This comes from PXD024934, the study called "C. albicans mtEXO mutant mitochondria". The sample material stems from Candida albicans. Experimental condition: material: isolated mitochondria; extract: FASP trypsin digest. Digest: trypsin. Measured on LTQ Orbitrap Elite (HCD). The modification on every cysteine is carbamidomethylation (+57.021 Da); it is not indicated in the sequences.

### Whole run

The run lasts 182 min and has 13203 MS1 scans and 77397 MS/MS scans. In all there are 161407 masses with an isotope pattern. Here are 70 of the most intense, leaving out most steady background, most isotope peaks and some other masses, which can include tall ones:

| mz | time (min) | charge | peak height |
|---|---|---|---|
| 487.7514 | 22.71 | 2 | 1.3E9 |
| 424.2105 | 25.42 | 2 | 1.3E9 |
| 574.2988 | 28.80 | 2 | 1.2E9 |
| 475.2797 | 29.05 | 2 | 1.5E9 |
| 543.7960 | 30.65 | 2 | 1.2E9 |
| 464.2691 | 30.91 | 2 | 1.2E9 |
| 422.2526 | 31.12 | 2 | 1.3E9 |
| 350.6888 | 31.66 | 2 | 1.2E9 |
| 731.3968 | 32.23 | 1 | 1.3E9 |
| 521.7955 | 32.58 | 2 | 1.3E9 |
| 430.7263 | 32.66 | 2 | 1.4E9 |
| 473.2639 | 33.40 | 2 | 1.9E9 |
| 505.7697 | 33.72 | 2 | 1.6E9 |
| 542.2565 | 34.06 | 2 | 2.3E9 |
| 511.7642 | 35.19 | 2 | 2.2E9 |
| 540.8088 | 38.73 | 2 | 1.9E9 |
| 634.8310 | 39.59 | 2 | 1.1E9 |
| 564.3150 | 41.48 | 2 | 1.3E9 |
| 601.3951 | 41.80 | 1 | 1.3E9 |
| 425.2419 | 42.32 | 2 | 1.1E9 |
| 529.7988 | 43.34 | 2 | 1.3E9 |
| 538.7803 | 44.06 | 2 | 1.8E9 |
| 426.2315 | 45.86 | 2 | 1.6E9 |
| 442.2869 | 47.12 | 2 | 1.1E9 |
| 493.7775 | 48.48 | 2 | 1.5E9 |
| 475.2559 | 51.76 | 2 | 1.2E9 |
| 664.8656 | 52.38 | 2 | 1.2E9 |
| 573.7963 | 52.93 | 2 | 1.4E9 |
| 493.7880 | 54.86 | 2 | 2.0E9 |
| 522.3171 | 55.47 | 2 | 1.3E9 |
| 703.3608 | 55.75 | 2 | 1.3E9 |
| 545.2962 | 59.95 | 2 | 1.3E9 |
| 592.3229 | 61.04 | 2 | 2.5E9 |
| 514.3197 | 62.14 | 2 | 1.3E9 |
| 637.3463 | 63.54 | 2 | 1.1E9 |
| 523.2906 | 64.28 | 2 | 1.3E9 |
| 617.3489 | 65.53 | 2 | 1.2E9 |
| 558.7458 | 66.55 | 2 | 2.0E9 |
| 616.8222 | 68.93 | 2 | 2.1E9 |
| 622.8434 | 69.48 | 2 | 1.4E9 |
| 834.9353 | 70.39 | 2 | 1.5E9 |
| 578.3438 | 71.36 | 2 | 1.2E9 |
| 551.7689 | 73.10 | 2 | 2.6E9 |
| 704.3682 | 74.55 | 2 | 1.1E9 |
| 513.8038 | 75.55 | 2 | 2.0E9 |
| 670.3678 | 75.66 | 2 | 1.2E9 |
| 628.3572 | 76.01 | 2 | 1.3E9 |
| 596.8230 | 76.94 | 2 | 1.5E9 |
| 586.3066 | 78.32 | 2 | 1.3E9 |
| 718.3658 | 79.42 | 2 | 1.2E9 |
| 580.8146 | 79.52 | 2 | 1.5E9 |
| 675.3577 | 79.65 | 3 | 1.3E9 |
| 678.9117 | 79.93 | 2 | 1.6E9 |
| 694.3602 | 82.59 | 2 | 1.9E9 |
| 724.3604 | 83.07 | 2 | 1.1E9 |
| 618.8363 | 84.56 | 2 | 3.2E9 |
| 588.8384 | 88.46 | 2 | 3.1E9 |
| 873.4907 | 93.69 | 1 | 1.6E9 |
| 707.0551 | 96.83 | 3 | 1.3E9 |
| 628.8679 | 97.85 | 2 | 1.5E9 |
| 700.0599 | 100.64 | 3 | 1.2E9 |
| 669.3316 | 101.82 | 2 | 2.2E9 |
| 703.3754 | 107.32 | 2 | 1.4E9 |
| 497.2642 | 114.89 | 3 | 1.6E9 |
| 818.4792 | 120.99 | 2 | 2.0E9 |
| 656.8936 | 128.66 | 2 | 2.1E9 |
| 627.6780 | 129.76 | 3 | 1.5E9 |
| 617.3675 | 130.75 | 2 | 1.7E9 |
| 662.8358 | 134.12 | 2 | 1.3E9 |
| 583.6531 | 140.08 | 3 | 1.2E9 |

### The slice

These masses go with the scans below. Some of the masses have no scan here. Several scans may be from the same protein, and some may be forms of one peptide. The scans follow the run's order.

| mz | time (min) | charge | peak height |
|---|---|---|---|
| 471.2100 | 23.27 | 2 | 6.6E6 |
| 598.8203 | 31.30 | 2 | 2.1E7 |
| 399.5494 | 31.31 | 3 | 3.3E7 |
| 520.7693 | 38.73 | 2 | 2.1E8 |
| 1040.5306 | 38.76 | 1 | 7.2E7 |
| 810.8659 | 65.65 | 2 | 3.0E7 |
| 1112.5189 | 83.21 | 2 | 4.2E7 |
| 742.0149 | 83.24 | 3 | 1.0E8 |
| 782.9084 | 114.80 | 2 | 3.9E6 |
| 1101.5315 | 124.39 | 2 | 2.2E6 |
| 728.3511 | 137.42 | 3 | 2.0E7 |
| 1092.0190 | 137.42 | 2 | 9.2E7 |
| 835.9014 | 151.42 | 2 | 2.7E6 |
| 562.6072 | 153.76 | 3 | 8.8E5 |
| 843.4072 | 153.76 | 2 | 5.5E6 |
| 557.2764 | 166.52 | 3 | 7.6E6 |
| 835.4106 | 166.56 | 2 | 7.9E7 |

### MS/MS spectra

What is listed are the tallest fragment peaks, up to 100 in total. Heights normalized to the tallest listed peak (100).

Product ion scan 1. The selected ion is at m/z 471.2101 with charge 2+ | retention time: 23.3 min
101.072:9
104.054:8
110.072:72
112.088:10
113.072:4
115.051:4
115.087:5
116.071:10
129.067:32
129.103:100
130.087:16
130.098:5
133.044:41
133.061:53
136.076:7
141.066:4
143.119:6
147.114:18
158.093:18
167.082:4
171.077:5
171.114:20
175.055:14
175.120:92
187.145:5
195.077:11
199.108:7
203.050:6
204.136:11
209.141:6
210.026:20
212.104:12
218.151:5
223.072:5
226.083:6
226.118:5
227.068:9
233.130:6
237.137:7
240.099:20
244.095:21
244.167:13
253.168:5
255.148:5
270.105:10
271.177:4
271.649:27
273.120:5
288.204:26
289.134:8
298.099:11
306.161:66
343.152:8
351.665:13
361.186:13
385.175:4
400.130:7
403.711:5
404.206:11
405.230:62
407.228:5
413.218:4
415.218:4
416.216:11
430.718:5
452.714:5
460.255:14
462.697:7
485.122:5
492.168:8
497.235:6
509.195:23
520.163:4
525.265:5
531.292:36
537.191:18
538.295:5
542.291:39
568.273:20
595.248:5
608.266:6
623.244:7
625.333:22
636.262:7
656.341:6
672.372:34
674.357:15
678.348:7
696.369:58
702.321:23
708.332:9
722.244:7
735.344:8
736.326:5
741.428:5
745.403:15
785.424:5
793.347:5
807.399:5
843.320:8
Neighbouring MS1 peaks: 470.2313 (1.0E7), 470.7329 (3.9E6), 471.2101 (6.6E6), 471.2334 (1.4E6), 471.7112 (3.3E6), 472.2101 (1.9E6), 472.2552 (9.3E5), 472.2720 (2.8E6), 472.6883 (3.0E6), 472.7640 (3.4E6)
Ion assignments: y1 +R 175.12, y2 +M 306.16, y3 +V 405.23, y4 +H 542.29, y4++ 271.65, y5 +C 702.32, y5++ 351.67, b2 +[-17.0265]-QQ 240.10, b3 +C 400.13, b4 +H 537.19, b5 +V 636.26, y1-NH3 158.09, y2-NH3 289.13, y4-NH3 525.27, y5-NH3++ 343.15, b2-NH3 223.07, b4-NH3 520.16, a2 212.10, a4 509.20, a5 608.27, prec-NH3++ 462.70, imm Q 101.07, imm M 104.05, imm H 110.07, imm R-NH3 112.09, imm C(cam) 133.04
Leading candidate: [-17.0265]-QQCHVMR
Certainty: 99%
Close rivals: none in contention
From: Complex 1 LYR protein domain-containing protein (CAALFM_C100700WA, Q5ABD5)

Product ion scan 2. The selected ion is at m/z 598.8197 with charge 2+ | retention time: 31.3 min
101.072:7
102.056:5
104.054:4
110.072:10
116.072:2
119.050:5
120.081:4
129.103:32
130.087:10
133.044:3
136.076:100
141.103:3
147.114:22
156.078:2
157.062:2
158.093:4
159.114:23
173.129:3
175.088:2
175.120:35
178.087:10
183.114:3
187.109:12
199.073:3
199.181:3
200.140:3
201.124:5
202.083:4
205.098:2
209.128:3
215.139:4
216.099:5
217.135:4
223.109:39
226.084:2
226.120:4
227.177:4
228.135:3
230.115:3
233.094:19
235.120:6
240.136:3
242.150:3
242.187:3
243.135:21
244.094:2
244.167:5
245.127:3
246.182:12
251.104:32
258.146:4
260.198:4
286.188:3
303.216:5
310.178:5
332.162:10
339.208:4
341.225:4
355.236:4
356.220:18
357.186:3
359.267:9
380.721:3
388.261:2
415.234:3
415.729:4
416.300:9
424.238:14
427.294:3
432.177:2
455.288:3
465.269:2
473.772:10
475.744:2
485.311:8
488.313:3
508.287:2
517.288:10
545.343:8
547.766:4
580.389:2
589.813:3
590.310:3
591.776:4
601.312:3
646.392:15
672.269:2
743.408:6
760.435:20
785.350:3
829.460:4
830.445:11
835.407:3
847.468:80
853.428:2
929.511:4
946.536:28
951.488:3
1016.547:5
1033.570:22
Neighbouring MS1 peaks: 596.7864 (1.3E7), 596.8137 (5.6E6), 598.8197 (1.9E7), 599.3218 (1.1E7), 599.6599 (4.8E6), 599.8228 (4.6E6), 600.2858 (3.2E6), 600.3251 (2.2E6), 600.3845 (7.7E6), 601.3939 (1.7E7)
Ion assignments: y1 +R 175.12, y2 +K 303.22, y3 +L 416.30, y4 +E 545.34, y5 +T 646.39, y6 +N 760.44, y6++ 380.72, y7 +S 847.47, y7++ 424.24, y8 +V 946.54, y8++ 473.77, y9 +S 1033.57, y9++ 517.29, b2 +YS 251.10, y1-NH3 158.09, y2-NH3 286.19, y6-NH3 743.41, y7-H2O 829.46, y7-NH3 830.45, y7-H2O++ 415.23, y7-NH3++ 415.73, y8-NH3 929.51, y9-NH3 1016.55, y9-H2O++ 508.29, b2-H2O 233.09, b3-H2O 332.16, a2 223.11, prec-H2O++ 589.81, prec-NH3++ 590.31, internal SV-CO 159.11, internal SV 187.11, internal SN 202.08, internal EL-CO 215.14, internal NT 216.10, internal LK 242.19, internal EL 243.14, internal SNTE 432.18, imm E 102.06, imm Y 136.08
Leading candidate: YSVSNTELKR
Certainty: 99%
Close rivals: none in contention
From: Complex 1 LYR protein domain-containing protein (CAALFM_C100700WA, Q5ABD5)

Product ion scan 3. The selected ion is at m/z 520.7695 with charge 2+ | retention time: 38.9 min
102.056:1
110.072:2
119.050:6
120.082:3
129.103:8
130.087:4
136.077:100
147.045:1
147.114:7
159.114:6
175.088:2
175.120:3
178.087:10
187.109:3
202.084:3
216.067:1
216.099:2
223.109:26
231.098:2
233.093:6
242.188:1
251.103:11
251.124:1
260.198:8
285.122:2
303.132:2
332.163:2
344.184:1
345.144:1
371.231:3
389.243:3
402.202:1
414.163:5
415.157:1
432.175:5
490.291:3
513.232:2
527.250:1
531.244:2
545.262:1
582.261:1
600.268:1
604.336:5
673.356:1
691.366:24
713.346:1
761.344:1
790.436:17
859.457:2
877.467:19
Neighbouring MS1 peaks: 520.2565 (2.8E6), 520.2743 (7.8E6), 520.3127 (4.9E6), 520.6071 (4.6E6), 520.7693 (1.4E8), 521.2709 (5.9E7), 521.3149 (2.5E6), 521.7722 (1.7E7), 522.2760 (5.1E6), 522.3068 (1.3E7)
Compared with scan 2, this peptide measures about 156.10 Da lighter. Shared peaks include scan 2's b2. Shifted by that mass: scan 2's y2 to 147.11 (y1 here), y3 to 260.20 (y2 here), y4 to 389.24 (y3 here), y5 to 490.29 (y4 here), y6 to 604.34 (y5 here).
Ion assignments: y1 +K 147.11, y2 +L 260.20, y3 +E 389.24, y4 +T 490.29, y5 +N 604.34, y6 +S 691.37, y7 +V 790.44, y8 +S 877.47, b2 +YS 251.10, y1-H2O 129.10, y1-NH3 130.09, y2-H2O 242.19, y3-H2O 371.23, y6-H2O 673.36, y8-H2O 859.46, b2-H2O 233.09, b3-H2O 332.16, a2 223.11, internal SV-CO 159.11, internal SV 187.11, internal SN 202.08, internal NT 216.10, internal TE 231.10, internal SNT-H2O 285.12, internal SNT 303.13, internal TEL 344.18, internal NTE 345.14, internal VSNT 402.20, internal SNTE 432.18, imm E 102.06, imm Y 136.08
Leading candidate: YSVSNTELK
Certainty: 99%
Close rivals: none in contention
From: Complex 1 LYR protein domain-containing protein (CAALFM_C100700WA, Q5ABD5)

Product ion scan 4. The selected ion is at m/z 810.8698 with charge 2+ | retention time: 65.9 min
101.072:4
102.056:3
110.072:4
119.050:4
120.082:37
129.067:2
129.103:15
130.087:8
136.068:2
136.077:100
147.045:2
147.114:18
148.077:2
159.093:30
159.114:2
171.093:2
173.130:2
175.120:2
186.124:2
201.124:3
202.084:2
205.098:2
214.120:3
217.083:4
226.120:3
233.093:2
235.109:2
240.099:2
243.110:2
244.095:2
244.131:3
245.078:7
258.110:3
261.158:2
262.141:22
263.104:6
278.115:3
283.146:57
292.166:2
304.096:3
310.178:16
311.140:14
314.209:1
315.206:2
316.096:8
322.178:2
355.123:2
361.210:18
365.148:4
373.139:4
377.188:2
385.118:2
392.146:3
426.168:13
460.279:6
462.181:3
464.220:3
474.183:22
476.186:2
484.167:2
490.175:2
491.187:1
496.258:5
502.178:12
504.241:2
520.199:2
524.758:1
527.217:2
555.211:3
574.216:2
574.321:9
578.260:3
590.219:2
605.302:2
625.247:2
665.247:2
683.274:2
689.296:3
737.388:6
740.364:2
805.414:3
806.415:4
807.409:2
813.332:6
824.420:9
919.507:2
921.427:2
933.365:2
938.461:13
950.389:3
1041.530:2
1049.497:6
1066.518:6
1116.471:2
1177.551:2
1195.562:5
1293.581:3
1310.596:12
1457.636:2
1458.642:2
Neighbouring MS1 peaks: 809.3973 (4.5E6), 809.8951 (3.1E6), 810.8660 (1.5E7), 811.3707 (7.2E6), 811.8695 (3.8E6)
Ion assignments: y1 +K 147.11, y2 +D 262.14, y3 +V 361.21, y4 +V 460.28, y5 +N 574.32, y6 +Y 737.39, y7 +S 824.42, y8 +N 938.46, y9 +Q 1066.52, y10 +E 1195.56, y11 +D 1310.60, b2 +YF 311.14, b3 +D 426.17, b4 +E 555.21, b5 +Q 683.27, y1-H2O 129.10, y1-NH3 130.09, y2-H2O 244.13, y7-H2O 806.42, y8-NH3 921.43, y9-NH3 1049.50, y9-H2O++ 524.76, y10-H2O 1177.55, a2 283.15, a4 527.22, internal NV-CO 186.12, internal NS 202.08, internal NV 214.12, internal DE-CO 217.08, internal FD-CO 235.11, internal EQ-H2O 240.10, internal QN 243.11, internal DE 245.08, internal EQ 258.11, internal FD 263.10, internal YN 278.12, internal NSY 365.15, internal DEQ 373.14, internal FDE 392.15, imm Q 101.07, imm E 102.06, imm F 120.08, imm Y 136.08
Leading candidate: YFDEQNSYNVVDK
Certainty: 99%
Close rivals: none in contention
From: Complex 1 LYR protein domain-containing protein (CAALFM_C100700WA, Q5ABD5)

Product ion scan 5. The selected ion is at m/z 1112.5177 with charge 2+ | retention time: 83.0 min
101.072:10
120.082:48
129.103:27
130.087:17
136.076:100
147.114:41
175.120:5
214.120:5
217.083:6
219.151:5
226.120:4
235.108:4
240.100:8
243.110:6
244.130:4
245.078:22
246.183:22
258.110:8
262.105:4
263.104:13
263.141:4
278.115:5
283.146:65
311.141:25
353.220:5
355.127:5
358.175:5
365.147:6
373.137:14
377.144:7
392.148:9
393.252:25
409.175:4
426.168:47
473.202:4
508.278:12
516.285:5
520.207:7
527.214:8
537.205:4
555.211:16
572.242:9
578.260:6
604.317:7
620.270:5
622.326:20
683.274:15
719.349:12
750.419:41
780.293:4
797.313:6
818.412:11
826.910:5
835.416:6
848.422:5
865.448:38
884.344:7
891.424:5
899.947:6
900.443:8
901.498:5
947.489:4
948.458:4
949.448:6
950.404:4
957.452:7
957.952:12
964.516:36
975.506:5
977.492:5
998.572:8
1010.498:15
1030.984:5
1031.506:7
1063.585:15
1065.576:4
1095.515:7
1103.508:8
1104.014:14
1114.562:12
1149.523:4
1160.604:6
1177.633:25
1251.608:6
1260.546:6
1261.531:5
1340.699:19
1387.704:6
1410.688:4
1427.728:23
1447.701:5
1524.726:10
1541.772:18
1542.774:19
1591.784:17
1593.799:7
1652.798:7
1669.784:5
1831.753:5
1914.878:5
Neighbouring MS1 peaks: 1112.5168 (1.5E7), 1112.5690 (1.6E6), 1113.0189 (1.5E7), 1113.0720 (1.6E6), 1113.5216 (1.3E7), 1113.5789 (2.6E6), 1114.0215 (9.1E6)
Compared with scan 4, the neutral mass is about 603.30 Da heavier. The peaks in common include scan 4's b2, b3, b4, b5 and y1. Moved by the same mass: scan 4's y2 to 865.45 (y7 here), y3 to 964.52 (y8 here), y4 to 1063.59 (y9 here), y5 to 1177.63 (y10 here), y6 to 1340.70 (y11 here).
Ion assignments: y1 +K 147.11, y2 +V 246.18, y3 +F 393.25, y4 +D 508.28, y5 +N 622.33, y6 +K 750.42, y7 +D 865.45, y8 +V 964.52, y9 +V 1063.59, y10 +N 1177.63, y11 +Y 1340.70, y12 +S 1427.73, y13 +N 1541.77, y14++ +Q 835.42, y15++ +E 899.95, y16++ +D 957.45, y17++ +F 1030.98, b2 +YF 311.14, b3 +D 426.17, b4 +E 555.21, b5 +Q 683.27, b6 +N 797.31, b7 +S 884.34, y1-H2O 129.10, y1-NH3 130.09, y5-H2O 604.32, y7-NH3 848.42, y8-NH3 947.49, y10-NH3 1160.60, y12-NH3 1410.69, y13-NH3 1524.73, y14-NH3 1652.80, y14-NH3++ 826.91, y15-NH3++ 891.42, y16-H2O++ 948.46, b4-H2O 537.21, b6-NH3 780.29, a2 283.15, a4 527.21, prec-H2O++ 1103.51, prec-NH3++ 1104.01, internal NV 214.12, internal DE-CO 217.08, internal FD-CO 235.11, internal EQ-H2O 240.10, internal QN 243.11, internal DK 244.13, internal DE 245.08, internal EQ 258.11, internal FD 263.10, internal YN 278.12, internal DEQ-H2O 355.13, internal DKN 358.18, internal NSY 365.15, internal DEQ 373.14, internal FDE 392.15, internal DKND 473.20, internal FDEQ 520.21, imm Q 101.07, imm F 120.08, imm Y 136.08, y15++ iso1 900.44, y16++ iso1 957.95, y13 iso1 1542.77
Leading candidate: YFDEQNSYNVVDKNDFVK
Certainty: 99%
Close rivals: none in contention
From: Complex 1 LYR protein domain-containing protein (CAALFM_C100700WA, Q5ABD5)

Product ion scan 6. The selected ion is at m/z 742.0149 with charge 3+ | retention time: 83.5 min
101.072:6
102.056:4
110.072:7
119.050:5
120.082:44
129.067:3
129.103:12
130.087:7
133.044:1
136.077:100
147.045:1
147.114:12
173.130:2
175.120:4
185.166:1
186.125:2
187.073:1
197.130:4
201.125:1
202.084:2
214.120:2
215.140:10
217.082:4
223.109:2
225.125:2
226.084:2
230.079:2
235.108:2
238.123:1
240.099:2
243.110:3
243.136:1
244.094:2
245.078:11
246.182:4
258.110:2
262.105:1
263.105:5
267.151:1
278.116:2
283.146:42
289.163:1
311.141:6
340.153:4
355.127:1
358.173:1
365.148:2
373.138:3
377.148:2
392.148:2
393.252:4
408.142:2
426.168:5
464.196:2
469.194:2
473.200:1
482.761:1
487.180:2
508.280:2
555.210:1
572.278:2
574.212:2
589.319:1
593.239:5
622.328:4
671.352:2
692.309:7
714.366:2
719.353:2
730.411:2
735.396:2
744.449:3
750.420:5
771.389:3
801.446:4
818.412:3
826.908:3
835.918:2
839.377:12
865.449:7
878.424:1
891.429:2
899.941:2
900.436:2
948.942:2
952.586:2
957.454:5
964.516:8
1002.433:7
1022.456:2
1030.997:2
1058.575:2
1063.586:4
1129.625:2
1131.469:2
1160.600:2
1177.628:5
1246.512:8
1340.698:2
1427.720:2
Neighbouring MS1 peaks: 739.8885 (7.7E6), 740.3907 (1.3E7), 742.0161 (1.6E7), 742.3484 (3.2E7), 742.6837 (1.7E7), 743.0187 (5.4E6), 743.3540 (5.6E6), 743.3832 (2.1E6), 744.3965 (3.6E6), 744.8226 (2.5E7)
The same neutral mass as scan 5, in a different charge state and at about the same time. Shared peaks include scan 5's y8, y9, y10, y11, y12, y15++, y16++ and y17++.
Ion assignments: y1 +K 147.11, y2 +V 246.18, y3 +F 393.25, y3++ 197.13, y4 +D 508.28, y5 +N 622.33, y6 +K 750.42, y7 +D 865.45, y8 +V 964.52, y8++ 482.76, y9 +V 1063.59, y10 +N 1177.63, y10++ 589.32, y11 +Y 1340.70, y12 +S 1427.72, y12++ 714.37, y13++ +N 771.39, y15++ +EQ 899.94, y16++ +D 957.45, y17++ +F 1031.00, b2 +YF 311.14, b3 +D 426.17, b4 +E 555.21, y1-H2O 129.10, y1-NH3 130.09, y10-NH3 1160.60, y14-NH3++ 826.91, y15-NH3++ 891.43, y16-NH3++ 948.94, a2 283.15, internal NV-CO 186.13, internal NS 202.08, internal NV 214.12, internal DE-CO 217.08, internal ND 230.08, internal FD-CO 235.11, internal EQ-H2O 240.10, internal QN 243.11, internal DE 245.08, internal EQ 258.11, internal FD 263.11, internal YN 278.12, internal DEQ-H2O 355.13, internal DKN 358.17, internal NSY 365.15, internal DEQ 373.14, internal NDF 377.15, internal FDE 392.15, internal DKND 473.20, internal DEQN 487.18, imm Q 101.07, imm E 102.06, imm F 120.08, imm Y 136.08, y15++ iso1 900.44
Leading candidate: YFDEQNSYNVVDKNDFVK
Certainty: 99%
Close rivals: none in contention
From: Complex 1 LYR protein domain-containing protein (CAALFM_C100700WA, Q5ABD5)

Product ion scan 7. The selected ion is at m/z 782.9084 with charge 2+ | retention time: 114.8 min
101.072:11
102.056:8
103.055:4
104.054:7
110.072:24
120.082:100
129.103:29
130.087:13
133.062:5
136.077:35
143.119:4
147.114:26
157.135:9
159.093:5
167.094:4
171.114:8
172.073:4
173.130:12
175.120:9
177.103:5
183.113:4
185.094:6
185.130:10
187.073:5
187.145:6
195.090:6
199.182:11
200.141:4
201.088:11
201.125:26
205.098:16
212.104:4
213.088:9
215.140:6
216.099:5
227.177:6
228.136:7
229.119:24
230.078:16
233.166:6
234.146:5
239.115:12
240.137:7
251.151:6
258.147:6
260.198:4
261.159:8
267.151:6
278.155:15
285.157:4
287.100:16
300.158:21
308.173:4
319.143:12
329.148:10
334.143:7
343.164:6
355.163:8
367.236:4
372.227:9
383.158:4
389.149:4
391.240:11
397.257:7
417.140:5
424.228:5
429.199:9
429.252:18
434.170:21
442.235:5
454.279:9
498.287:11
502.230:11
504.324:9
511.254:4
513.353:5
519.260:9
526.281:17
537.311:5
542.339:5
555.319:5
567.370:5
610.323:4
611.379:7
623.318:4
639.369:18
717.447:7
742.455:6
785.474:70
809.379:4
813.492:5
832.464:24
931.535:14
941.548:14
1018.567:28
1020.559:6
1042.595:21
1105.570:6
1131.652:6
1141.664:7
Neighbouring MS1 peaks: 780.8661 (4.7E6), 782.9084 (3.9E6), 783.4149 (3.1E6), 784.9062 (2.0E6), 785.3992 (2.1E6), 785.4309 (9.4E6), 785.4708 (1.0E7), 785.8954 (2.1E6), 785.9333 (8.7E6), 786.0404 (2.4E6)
Ion assignments: y1 +K 147.11, y2 +M 278.16, y3 +L 391.24, y4 +L 504.32, y7 +N[+0.9840]NV 832.46, y8 +V 931.54, y9 +S 1018.57, y10 +L 1131.65, b2 +FG 205.10, b3 +N 319.14, b4 +D 434.17, y1-H2O 129.10, y1-NH3 130.09, b4-NH3 417.14, a2 177.10, internal GND 287.10, internal VN[+0.9840]N 329.15, internal NDL 343.16, internal N[+0.9840]NVL 442.24, imm M 104.05, imm F 120.08
Leading candidate: FGNDLSVN[+0.9840]NVLLMK
Certainty: 85%
Close rivals: FGNDLSVNN[+0.9840]VLLMK, 15%
The peaks do not settle the modification site.
From: Complex 1 LYR protein domain-containing protein (CAALFM_C100700WA, Q5ABD5)

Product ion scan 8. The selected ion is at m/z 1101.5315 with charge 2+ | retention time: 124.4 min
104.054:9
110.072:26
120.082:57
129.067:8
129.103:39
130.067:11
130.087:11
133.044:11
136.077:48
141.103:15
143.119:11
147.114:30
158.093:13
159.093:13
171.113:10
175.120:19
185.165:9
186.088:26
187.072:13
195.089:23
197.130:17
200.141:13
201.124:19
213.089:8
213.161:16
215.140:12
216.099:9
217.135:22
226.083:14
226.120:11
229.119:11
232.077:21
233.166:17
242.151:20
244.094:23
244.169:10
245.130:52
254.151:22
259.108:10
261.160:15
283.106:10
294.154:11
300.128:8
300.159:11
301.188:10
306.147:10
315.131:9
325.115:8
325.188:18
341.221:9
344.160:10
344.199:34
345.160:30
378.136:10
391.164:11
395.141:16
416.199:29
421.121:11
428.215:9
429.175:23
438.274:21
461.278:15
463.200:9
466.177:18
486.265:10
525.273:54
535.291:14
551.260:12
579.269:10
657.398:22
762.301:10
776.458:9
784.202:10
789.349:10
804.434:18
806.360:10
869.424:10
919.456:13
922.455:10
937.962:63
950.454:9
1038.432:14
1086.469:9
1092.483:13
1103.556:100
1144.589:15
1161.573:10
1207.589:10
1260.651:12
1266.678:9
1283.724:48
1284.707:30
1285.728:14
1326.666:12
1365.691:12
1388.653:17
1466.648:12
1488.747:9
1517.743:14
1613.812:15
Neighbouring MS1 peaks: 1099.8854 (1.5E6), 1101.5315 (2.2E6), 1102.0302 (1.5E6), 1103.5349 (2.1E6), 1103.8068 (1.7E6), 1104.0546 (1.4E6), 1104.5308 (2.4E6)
Ion assignments: y1 +K 147.11, y4 +SNI 461.28, y6 +PV 657.40, y7 +M[+15.9949] 804.43, y8 +D 919.46, y10 +EL 1161.57, y16++ 950.45, b2 +NA 186.09, b3 +N 300.13, b4 +E 429.18, b7 +FAD 762.30, b9 +LY 1038.43, y1-H2O 129.10, y1-NH3 130.09, y11-CH4SO 1260.65, b3-NH3 283.11, a2 158.09, imm M 104.05, imm F 120.08, imm Y 136.08
Leading candidate: NANEFADLYELDM[+15.9949]PVSNIK via the M+3 peak
Certainty: 99%
Close rivals: none in contention
From: Complex 1 LYR protein domain-containing protein (CAALFM_C100700WA, Q5ABD5)

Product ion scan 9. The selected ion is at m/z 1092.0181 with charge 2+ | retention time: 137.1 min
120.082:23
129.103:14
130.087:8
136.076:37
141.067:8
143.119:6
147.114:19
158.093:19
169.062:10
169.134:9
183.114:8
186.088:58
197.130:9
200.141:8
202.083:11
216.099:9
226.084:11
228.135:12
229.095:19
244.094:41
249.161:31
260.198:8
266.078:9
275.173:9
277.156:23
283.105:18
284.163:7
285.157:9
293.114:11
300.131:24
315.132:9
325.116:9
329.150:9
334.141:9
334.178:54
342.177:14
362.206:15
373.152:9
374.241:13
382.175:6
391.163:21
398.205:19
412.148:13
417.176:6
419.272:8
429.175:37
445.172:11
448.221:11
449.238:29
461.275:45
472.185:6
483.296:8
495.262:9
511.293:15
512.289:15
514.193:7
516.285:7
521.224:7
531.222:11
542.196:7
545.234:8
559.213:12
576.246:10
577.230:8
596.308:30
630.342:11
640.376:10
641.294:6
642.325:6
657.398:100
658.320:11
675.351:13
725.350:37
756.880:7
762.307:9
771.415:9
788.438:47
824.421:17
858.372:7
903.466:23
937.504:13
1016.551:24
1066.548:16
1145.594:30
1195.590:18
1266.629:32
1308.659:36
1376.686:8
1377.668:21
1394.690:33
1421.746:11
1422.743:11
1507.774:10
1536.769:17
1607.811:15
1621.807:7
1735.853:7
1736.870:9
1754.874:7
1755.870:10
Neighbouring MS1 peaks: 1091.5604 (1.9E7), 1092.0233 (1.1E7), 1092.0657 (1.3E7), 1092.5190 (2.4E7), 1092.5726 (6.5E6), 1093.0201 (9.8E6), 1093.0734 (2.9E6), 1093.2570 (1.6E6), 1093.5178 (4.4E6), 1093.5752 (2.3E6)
Ion assignments: y1 +K 147.11, y2 +I 260.20, y3 +N 374.24, y4 +S 461.28, y6 +PV 657.40, y7 +M 788.44, y8 +D 903.47, y9 +L 1016.55, y10 +E 1145.59, y11 +Y 1308.66, y12 +L 1421.75, y13 +D 1536.77, y14 +A 1607.81, y15 +F 1754.87, b2 +NA 186.09, b3 +N 300.13, b4 +E 429.18, b5 +F 576.25, b7 +AD 762.31, y1-H2O 129.10, y1-NH3 130.09, y6-NH3 640.38, y7-NH3 771.42, y15-H2O 1736.87, b2-NH3 169.06, b3-NH3 283.11, b4-NH3 412.15, b5-NH3 559.21, b8-NH3 858.37, a2 158.09, internal PV-CO 169.13, internal PV 197.13, internal NI-CO 200.14, internal SN 202.08, internal NE-CO 216.10, internal NE-H2O 226.08, internal NI 228.14, internal NE 244.09, internal PVS 284.16, internal YE 293.11, internal ANE 315.13, internal FAD 334.14, internal NEF-H2O 373.15, internal NEF 391.16, internal PVSN 398.21, internal PVSNI 511.29, internal DLYE 521.22, imm F 120.08, imm Y 136.08, y12 iso1 1422.74, y15 iso1 1755.87
Leading candidate: NANEFADLYELDMPVSNIK
Certainty: 90%
Close rivals: none in contention
From: Complex 1 LYR protein domain-containing protein (CAALFM_C100700WA, Q5ABD5)
Probably co-isolated: IYGLNNIQAEELVEFSSGAK, charge 2, m/z 1091.56; its peaks: y3 275.17, b2 277.16, b3 334.18, y4 362.21, y5 449.24, y6 596.31, b6 675.35, y7 725.35, y8 824.42, y9 937.50, y10 1066.55, y11 1195.59, y12 1266.63, y13 1394.69, y14 1507.77, y15 1621.81, y16 1735.85

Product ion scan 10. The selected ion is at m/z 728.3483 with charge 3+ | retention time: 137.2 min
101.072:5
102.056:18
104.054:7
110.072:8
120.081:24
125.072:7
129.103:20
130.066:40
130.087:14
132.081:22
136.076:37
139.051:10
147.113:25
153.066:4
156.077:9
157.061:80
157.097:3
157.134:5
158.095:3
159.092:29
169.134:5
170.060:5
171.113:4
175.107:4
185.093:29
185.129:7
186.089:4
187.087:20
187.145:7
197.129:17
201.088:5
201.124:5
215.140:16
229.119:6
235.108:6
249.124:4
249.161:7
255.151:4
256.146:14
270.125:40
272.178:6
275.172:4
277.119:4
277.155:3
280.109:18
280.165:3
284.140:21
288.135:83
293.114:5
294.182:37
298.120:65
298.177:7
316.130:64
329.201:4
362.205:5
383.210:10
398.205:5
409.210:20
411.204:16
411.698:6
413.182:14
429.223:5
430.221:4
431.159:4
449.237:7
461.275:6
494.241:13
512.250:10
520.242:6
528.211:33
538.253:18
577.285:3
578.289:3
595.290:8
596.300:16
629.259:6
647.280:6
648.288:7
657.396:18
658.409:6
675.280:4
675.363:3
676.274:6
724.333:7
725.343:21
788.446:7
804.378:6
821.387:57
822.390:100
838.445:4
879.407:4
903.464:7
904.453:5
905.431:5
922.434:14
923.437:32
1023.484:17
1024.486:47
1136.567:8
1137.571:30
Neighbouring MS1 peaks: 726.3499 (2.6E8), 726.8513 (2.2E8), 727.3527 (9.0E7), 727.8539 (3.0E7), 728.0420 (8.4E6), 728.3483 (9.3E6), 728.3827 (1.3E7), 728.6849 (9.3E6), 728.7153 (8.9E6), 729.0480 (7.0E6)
Same neutral mass as scan 9, at another charge and at about the same time. Shared peaks include that scan's b2, y1, y4, y6, y7 and y8.
Ion assignments: y1 +K 147.11, y4 +SNI 461.28, y6 +PV 657.40, y6++ 329.20, y7 +M 788.45, y8 +D 903.46, b2 +NA 186.09, b6 647.28, y1-H2O 129.10, y1-NH3 130.09, a2 158.10, imm E 102.06, imm M 104.05, imm F 120.08, imm Y 136.08
Leading candidate: NANEFADLYELDMPVSNIK
Certainty: 90%
Close rivals: none in contention
From: Complex 1 LYR protein domain-containing protein (CAALFM_C100700WA, Q5ABD5)

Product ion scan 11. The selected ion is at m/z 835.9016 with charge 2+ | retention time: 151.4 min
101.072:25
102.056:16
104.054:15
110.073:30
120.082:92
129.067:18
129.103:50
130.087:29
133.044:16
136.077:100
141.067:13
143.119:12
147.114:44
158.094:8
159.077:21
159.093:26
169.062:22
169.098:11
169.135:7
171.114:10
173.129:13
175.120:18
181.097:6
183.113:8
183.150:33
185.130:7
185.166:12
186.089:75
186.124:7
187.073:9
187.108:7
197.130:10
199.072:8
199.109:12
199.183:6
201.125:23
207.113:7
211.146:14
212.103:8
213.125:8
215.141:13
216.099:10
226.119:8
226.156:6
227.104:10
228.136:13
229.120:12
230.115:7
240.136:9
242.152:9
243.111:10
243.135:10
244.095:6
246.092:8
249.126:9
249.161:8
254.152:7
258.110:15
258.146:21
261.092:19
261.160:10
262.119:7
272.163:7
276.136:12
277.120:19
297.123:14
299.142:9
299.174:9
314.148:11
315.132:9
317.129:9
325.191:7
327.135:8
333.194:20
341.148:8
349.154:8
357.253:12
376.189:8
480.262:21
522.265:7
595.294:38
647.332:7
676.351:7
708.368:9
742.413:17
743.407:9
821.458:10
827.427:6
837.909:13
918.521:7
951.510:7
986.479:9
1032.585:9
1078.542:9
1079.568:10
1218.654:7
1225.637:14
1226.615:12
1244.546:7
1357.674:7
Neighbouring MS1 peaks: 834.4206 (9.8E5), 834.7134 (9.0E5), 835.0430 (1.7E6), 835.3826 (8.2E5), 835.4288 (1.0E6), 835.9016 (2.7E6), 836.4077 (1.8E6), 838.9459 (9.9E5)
Ion assignments: y1 +K 147.11, y2 +W 333.19, y3 +F 480.26, y4 +N[+0.9840] 595.29, y5 +I 708.37, y6 +L 821.46, y9 +FQE 1225.64, b2 +GQ 186.09, b3 +M 317.13, y1-H2O 129.10, y1-NH3 130.09, b2-NH3 169.06, a2 158.09, internal IN[+0.9840]F 376.19, imm Q 101.07, imm E 102.06, imm M 104.05, imm F 120.08, imm W 159.09
Leading candidate: GQMEFQELIN[+0.9840]FWK
Certainty: 99%
Close rivals: none in contention
From: Complex 1 LYR protein domain-containing protein (CAALFM_C100700WA, Q5ABD5)

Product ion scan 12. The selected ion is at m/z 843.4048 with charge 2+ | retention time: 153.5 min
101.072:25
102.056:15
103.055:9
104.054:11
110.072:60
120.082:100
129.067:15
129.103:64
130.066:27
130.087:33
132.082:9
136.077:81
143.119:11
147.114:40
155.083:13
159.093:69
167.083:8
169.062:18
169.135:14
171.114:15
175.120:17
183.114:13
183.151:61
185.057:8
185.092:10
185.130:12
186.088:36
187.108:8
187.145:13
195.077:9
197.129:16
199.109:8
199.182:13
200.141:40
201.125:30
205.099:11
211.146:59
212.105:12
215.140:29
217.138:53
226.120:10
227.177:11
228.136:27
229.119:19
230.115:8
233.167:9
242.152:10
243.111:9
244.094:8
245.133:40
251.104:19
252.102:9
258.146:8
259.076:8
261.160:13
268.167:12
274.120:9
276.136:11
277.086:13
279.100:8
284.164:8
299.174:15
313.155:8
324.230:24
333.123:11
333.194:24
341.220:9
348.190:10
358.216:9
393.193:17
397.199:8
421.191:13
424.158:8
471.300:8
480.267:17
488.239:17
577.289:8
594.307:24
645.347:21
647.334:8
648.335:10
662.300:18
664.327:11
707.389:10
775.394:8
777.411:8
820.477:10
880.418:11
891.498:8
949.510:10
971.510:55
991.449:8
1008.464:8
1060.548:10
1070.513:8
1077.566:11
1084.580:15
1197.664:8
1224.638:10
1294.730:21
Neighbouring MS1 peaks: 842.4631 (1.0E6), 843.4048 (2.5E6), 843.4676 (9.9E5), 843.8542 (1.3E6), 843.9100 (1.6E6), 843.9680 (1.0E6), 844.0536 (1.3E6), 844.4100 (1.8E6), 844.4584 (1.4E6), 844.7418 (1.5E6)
Against scan 11, this peptide measures about 15.01 Da heavier. The peaks in common include scan 11's b2, y1, y2 and y3.
Ion assignments: y1 +K 147.11, y2 +W 333.19, y3 +F 480.27, y4 +N 594.31, y5 +I 707.39, y6 +L 820.48, y7 +E 949.51, y8 +Q 1077.57, y9 +F 1224.64, b2 +GQ 186.09, b3 +M[+15.9949] 333.12, y1-H2O 129.10, y1-NH3 130.09, y8-NH3 1060.55, b2-NH3 169.06, internal LIN 341.22, internal M[+15.9949]EF 424.16, imm Q 101.07, imm E 102.06, imm M 104.05, imm F 120.08, imm W 159.09
Leading candidate: GQM[+15.9949]EFQELINFWK
Certainty: 99%
Close rivals: none in contention
From: Complex 1 LYR protein domain-containing protein (CAALFM_C100700WA, Q5ABD5)
Probably co-isolated: MIFPILPVISSPEDK, charge 2, m/z 843.47; its peaks: b2 245.13, y4 488.24, y6 662.30, y9 971.51, y12 1294.73

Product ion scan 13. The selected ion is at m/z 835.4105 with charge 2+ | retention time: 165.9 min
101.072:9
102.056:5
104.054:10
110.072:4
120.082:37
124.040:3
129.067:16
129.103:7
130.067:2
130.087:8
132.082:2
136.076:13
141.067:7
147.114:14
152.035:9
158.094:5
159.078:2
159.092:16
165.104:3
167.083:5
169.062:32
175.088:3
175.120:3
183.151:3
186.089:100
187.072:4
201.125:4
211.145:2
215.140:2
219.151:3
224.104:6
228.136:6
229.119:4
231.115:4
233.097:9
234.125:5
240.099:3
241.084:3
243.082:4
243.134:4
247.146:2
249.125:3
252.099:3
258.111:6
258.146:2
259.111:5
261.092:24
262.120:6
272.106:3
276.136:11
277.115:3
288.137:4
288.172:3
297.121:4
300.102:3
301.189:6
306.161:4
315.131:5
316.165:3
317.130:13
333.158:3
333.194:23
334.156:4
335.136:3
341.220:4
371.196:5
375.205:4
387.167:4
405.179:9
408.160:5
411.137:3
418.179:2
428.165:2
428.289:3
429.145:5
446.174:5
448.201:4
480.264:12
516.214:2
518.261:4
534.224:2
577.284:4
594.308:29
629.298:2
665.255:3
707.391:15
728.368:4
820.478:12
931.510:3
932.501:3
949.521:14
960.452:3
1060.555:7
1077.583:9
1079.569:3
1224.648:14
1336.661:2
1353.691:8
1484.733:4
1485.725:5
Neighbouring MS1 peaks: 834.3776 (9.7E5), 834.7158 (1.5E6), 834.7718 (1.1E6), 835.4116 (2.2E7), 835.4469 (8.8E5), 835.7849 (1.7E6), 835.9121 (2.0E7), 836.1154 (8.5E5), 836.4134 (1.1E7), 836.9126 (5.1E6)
Compared with scan 11, this peptide measures about 0.98 Da lighter. Shared peaks include that scan's b2, b3, y1, y2 and y3. Shifted by that mass: that scan's y4 to 594.31, y5 to 707.39, y6 to 820.48, y9 to 1224.65.
Ion assignments: y1 +K 147.11, y2 +W 333.19, y3 +F 480.26, y4 +N 594.31, y5 +I 707.39, y6 +L 820.48, y7 +E 949.52, y8 +Q 1077.58, y9 +F 1224.65, y10 +E 1353.69, y11 +M 1484.73, b2 +GQ 186.09, b3 +M 317.13, b4 +E 446.17, y1-H2O 129.10, y1-NH3 130.09, y2-NH3 316.17, y4-NH3 577.28, y7-H2O 931.51, y7-NH3 932.50, y8-NH3 1060.56, y10-NH3 1336.66, b2-NH3 169.06, b3-NH3 300.10, b4-H2O 428.17, b4-NH3 429.15, a2 158.09, a4 418.18, internal EL-CO 215.14, internal IN 228.14, internal ME-CO 233.10, internal NF-CO 234.13, internal QE-H2O 240.10, internal ME-H2O 243.08, internal EL 243.13, internal QE 258.11, internal ME 261.09, internal NF 262.12, internal FQ 276.14, internal FW-CO 306.16, internal FW 334.16, internal LIN 341.22, internal QEL 371.20, internal INF 375.21, internal EFQ-H2O 387.17, internal EFQ 405.18, internal MEF 408.16, internal NFW 448.20, internal FQEL 518.26, internal EFQE 534.22, imm Q 101.07, imm E 102.06, imm M 104.05, imm F 120.08, imm W 159.09, y11 iso1 1485.73
Leading candidate: GQMEFQELINFWK
Certainty: 99%
Close rivals: none in contention
From: Complex 1 LYR protein domain-containing protein (CAALFM_C100700WA, Q5ABD5)

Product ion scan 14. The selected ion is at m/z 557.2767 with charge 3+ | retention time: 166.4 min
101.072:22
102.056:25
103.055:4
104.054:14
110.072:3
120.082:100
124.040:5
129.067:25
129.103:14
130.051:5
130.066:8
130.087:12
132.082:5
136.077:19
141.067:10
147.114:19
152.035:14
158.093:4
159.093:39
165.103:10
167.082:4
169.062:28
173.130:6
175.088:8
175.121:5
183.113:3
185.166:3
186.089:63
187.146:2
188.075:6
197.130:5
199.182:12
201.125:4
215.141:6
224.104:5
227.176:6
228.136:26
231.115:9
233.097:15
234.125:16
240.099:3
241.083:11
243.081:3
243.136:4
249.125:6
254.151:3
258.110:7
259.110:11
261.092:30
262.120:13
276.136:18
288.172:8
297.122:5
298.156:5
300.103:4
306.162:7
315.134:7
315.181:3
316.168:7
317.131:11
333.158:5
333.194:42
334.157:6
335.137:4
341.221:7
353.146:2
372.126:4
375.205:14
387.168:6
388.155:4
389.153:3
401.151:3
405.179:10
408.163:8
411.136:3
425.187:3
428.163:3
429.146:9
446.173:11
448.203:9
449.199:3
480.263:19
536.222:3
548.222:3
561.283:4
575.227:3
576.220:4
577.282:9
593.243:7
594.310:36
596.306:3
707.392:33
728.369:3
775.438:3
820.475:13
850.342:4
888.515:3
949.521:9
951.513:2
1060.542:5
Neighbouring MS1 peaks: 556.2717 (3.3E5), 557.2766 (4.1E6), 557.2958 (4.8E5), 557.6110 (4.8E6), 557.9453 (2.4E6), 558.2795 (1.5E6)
Same neutral mass as scan 13, in a different charge state. The peaks in common include scan 13's b4, y1, y2, y3, y4, y5, y6 and y7.
Ion assignments: y1 +K 147.11, y2 +W 333.19, y3 +F 480.26, y4 +N 594.31, y5 +I 707.39, y6 +L 820.48, y7 +E 949.52, b2 +GQ 186.09, b3 +M 317.13, b4 +E 446.17, b5 +F 593.24, b7 +QE 850.34, y1-H2O 129.10, y1-NH3 130.09, y2-H2O 315.18, y2-NH3 316.17, y4-NH3 577.28, b2-NH3 169.06, b3-NH3 300.10, b4-H2O 428.16, b4-NH3 429.15, b5-H2O 575.23, b5-NH3 576.22, a2 158.09, internal LI-CO 199.18, internal EL-CO 215.14, internal LI 227.18, internal IN 228.14, internal ME-CO 233.10, internal NF-CO 234.13, internal QE-H2O 240.10, internal ME-H2O 243.08, internal EL 243.14, internal QE 258.11, internal ME 261.09, internal NF 262.12, internal FQ 276.14, internal FW-CO 306.16, internal FW 334.16, internal LIN 341.22, internal INF 375.21, internal EFQ-H2O 387.17, internal QME 389.15, internal EFQ 405.18, internal MEF 408.16, internal NFW 448.20, internal QMEF 536.22, internal INFW 561.28, imm Q 101.07, imm E 102.06, imm M 104.05, imm F 120.08, imm W 159.09
Leading candidate: GQMEFQELINFWK
Certainty: 99%
Close rivals: none in contention
From: Complex 1 LYR protein domain-containing protein (CAALFM_C100700WA, Q5ABD5)

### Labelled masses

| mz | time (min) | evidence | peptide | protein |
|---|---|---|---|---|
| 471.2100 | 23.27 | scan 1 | [-17.0265]-QQCHVMR | Complex 1 LYR protein domain-containing protein (Q5ABD5) |
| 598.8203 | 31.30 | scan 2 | YSVSNTELKR | Complex 1 LYR protein domain-containing protein (Q5ABD5) |
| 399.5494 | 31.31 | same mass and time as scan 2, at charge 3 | YSVSNTELKR | Complex 1 LYR protein domain-containing protein (Q5ABD5) |
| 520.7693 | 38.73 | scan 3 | YSVSNTELK | Complex 1 LYR protein domain-containing protein (Q5ABD5) |
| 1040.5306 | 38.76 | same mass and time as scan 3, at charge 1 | YSVSNTELK | Complex 1 LYR protein domain-containing protein (Q5ABD5) |
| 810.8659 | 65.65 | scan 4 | YFDEQNSYNVVDK | Complex 1 LYR protein domain-containing protein (Q5ABD5) |
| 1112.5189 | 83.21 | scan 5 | YFDEQNSYNVVDKNDFVK | Complex 1 LYR protein domain-containing protein (Q5ABD5) |
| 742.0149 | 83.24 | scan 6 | YFDEQNSYNVVDKNDFVK | Complex 1 LYR protein domain-containing protein (Q5ABD5) |
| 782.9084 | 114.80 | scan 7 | FGNDLSVN[+0.9840]NVLLMK (site uncertain) | Complex 1 LYR protein domain-containing protein (Q5ABD5) |
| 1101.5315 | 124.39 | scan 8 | NANEFADLYELDM[+15.9949]PVSNIK via the M+3 peak | Complex 1 LYR protein domain-containing protein (Q5ABD5) |
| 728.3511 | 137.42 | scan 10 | NANEFADLYELDMPVSNIK | Complex 1 LYR protein domain-containing protein (Q5ABD5) |
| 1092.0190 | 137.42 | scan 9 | NANEFADLYELDMPVSNIK | Complex 1 LYR protein domain-containing protein (Q5ABD5) |
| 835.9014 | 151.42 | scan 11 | GQMEFQELIN[+0.9840]FWK | Complex 1 LYR protein domain-containing protein (Q5ABD5) |
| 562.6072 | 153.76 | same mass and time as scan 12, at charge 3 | GQM[+15.9949]EFQELINFWK | Complex 1 LYR protein domain-containing protein (Q5ABD5) |
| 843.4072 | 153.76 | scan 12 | GQM[+15.9949]EFQELINFWK | Complex 1 LYR protein domain-containing protein (Q5ABD5) |
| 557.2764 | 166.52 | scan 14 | GQMEFQELINFWK | Complex 1 LYR protein domain-containing protein (Q5ABD5) |
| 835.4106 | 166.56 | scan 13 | GQMEFQELINFWK | Complex 1 LYR protein domain-containing protein (Q5ABD5) |

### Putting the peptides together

- Scans 1, 2, 3, 4, 5, 6, 7, 8, 9, 10, 11, 12, 13 and 14: 8 peptides of Complex 1 LYR protein domain-containing protein (CAALFM_C100700WA, Q5ABD5). These scans cover residues 13-22, 34-52 and 64-115 of its 121 residues.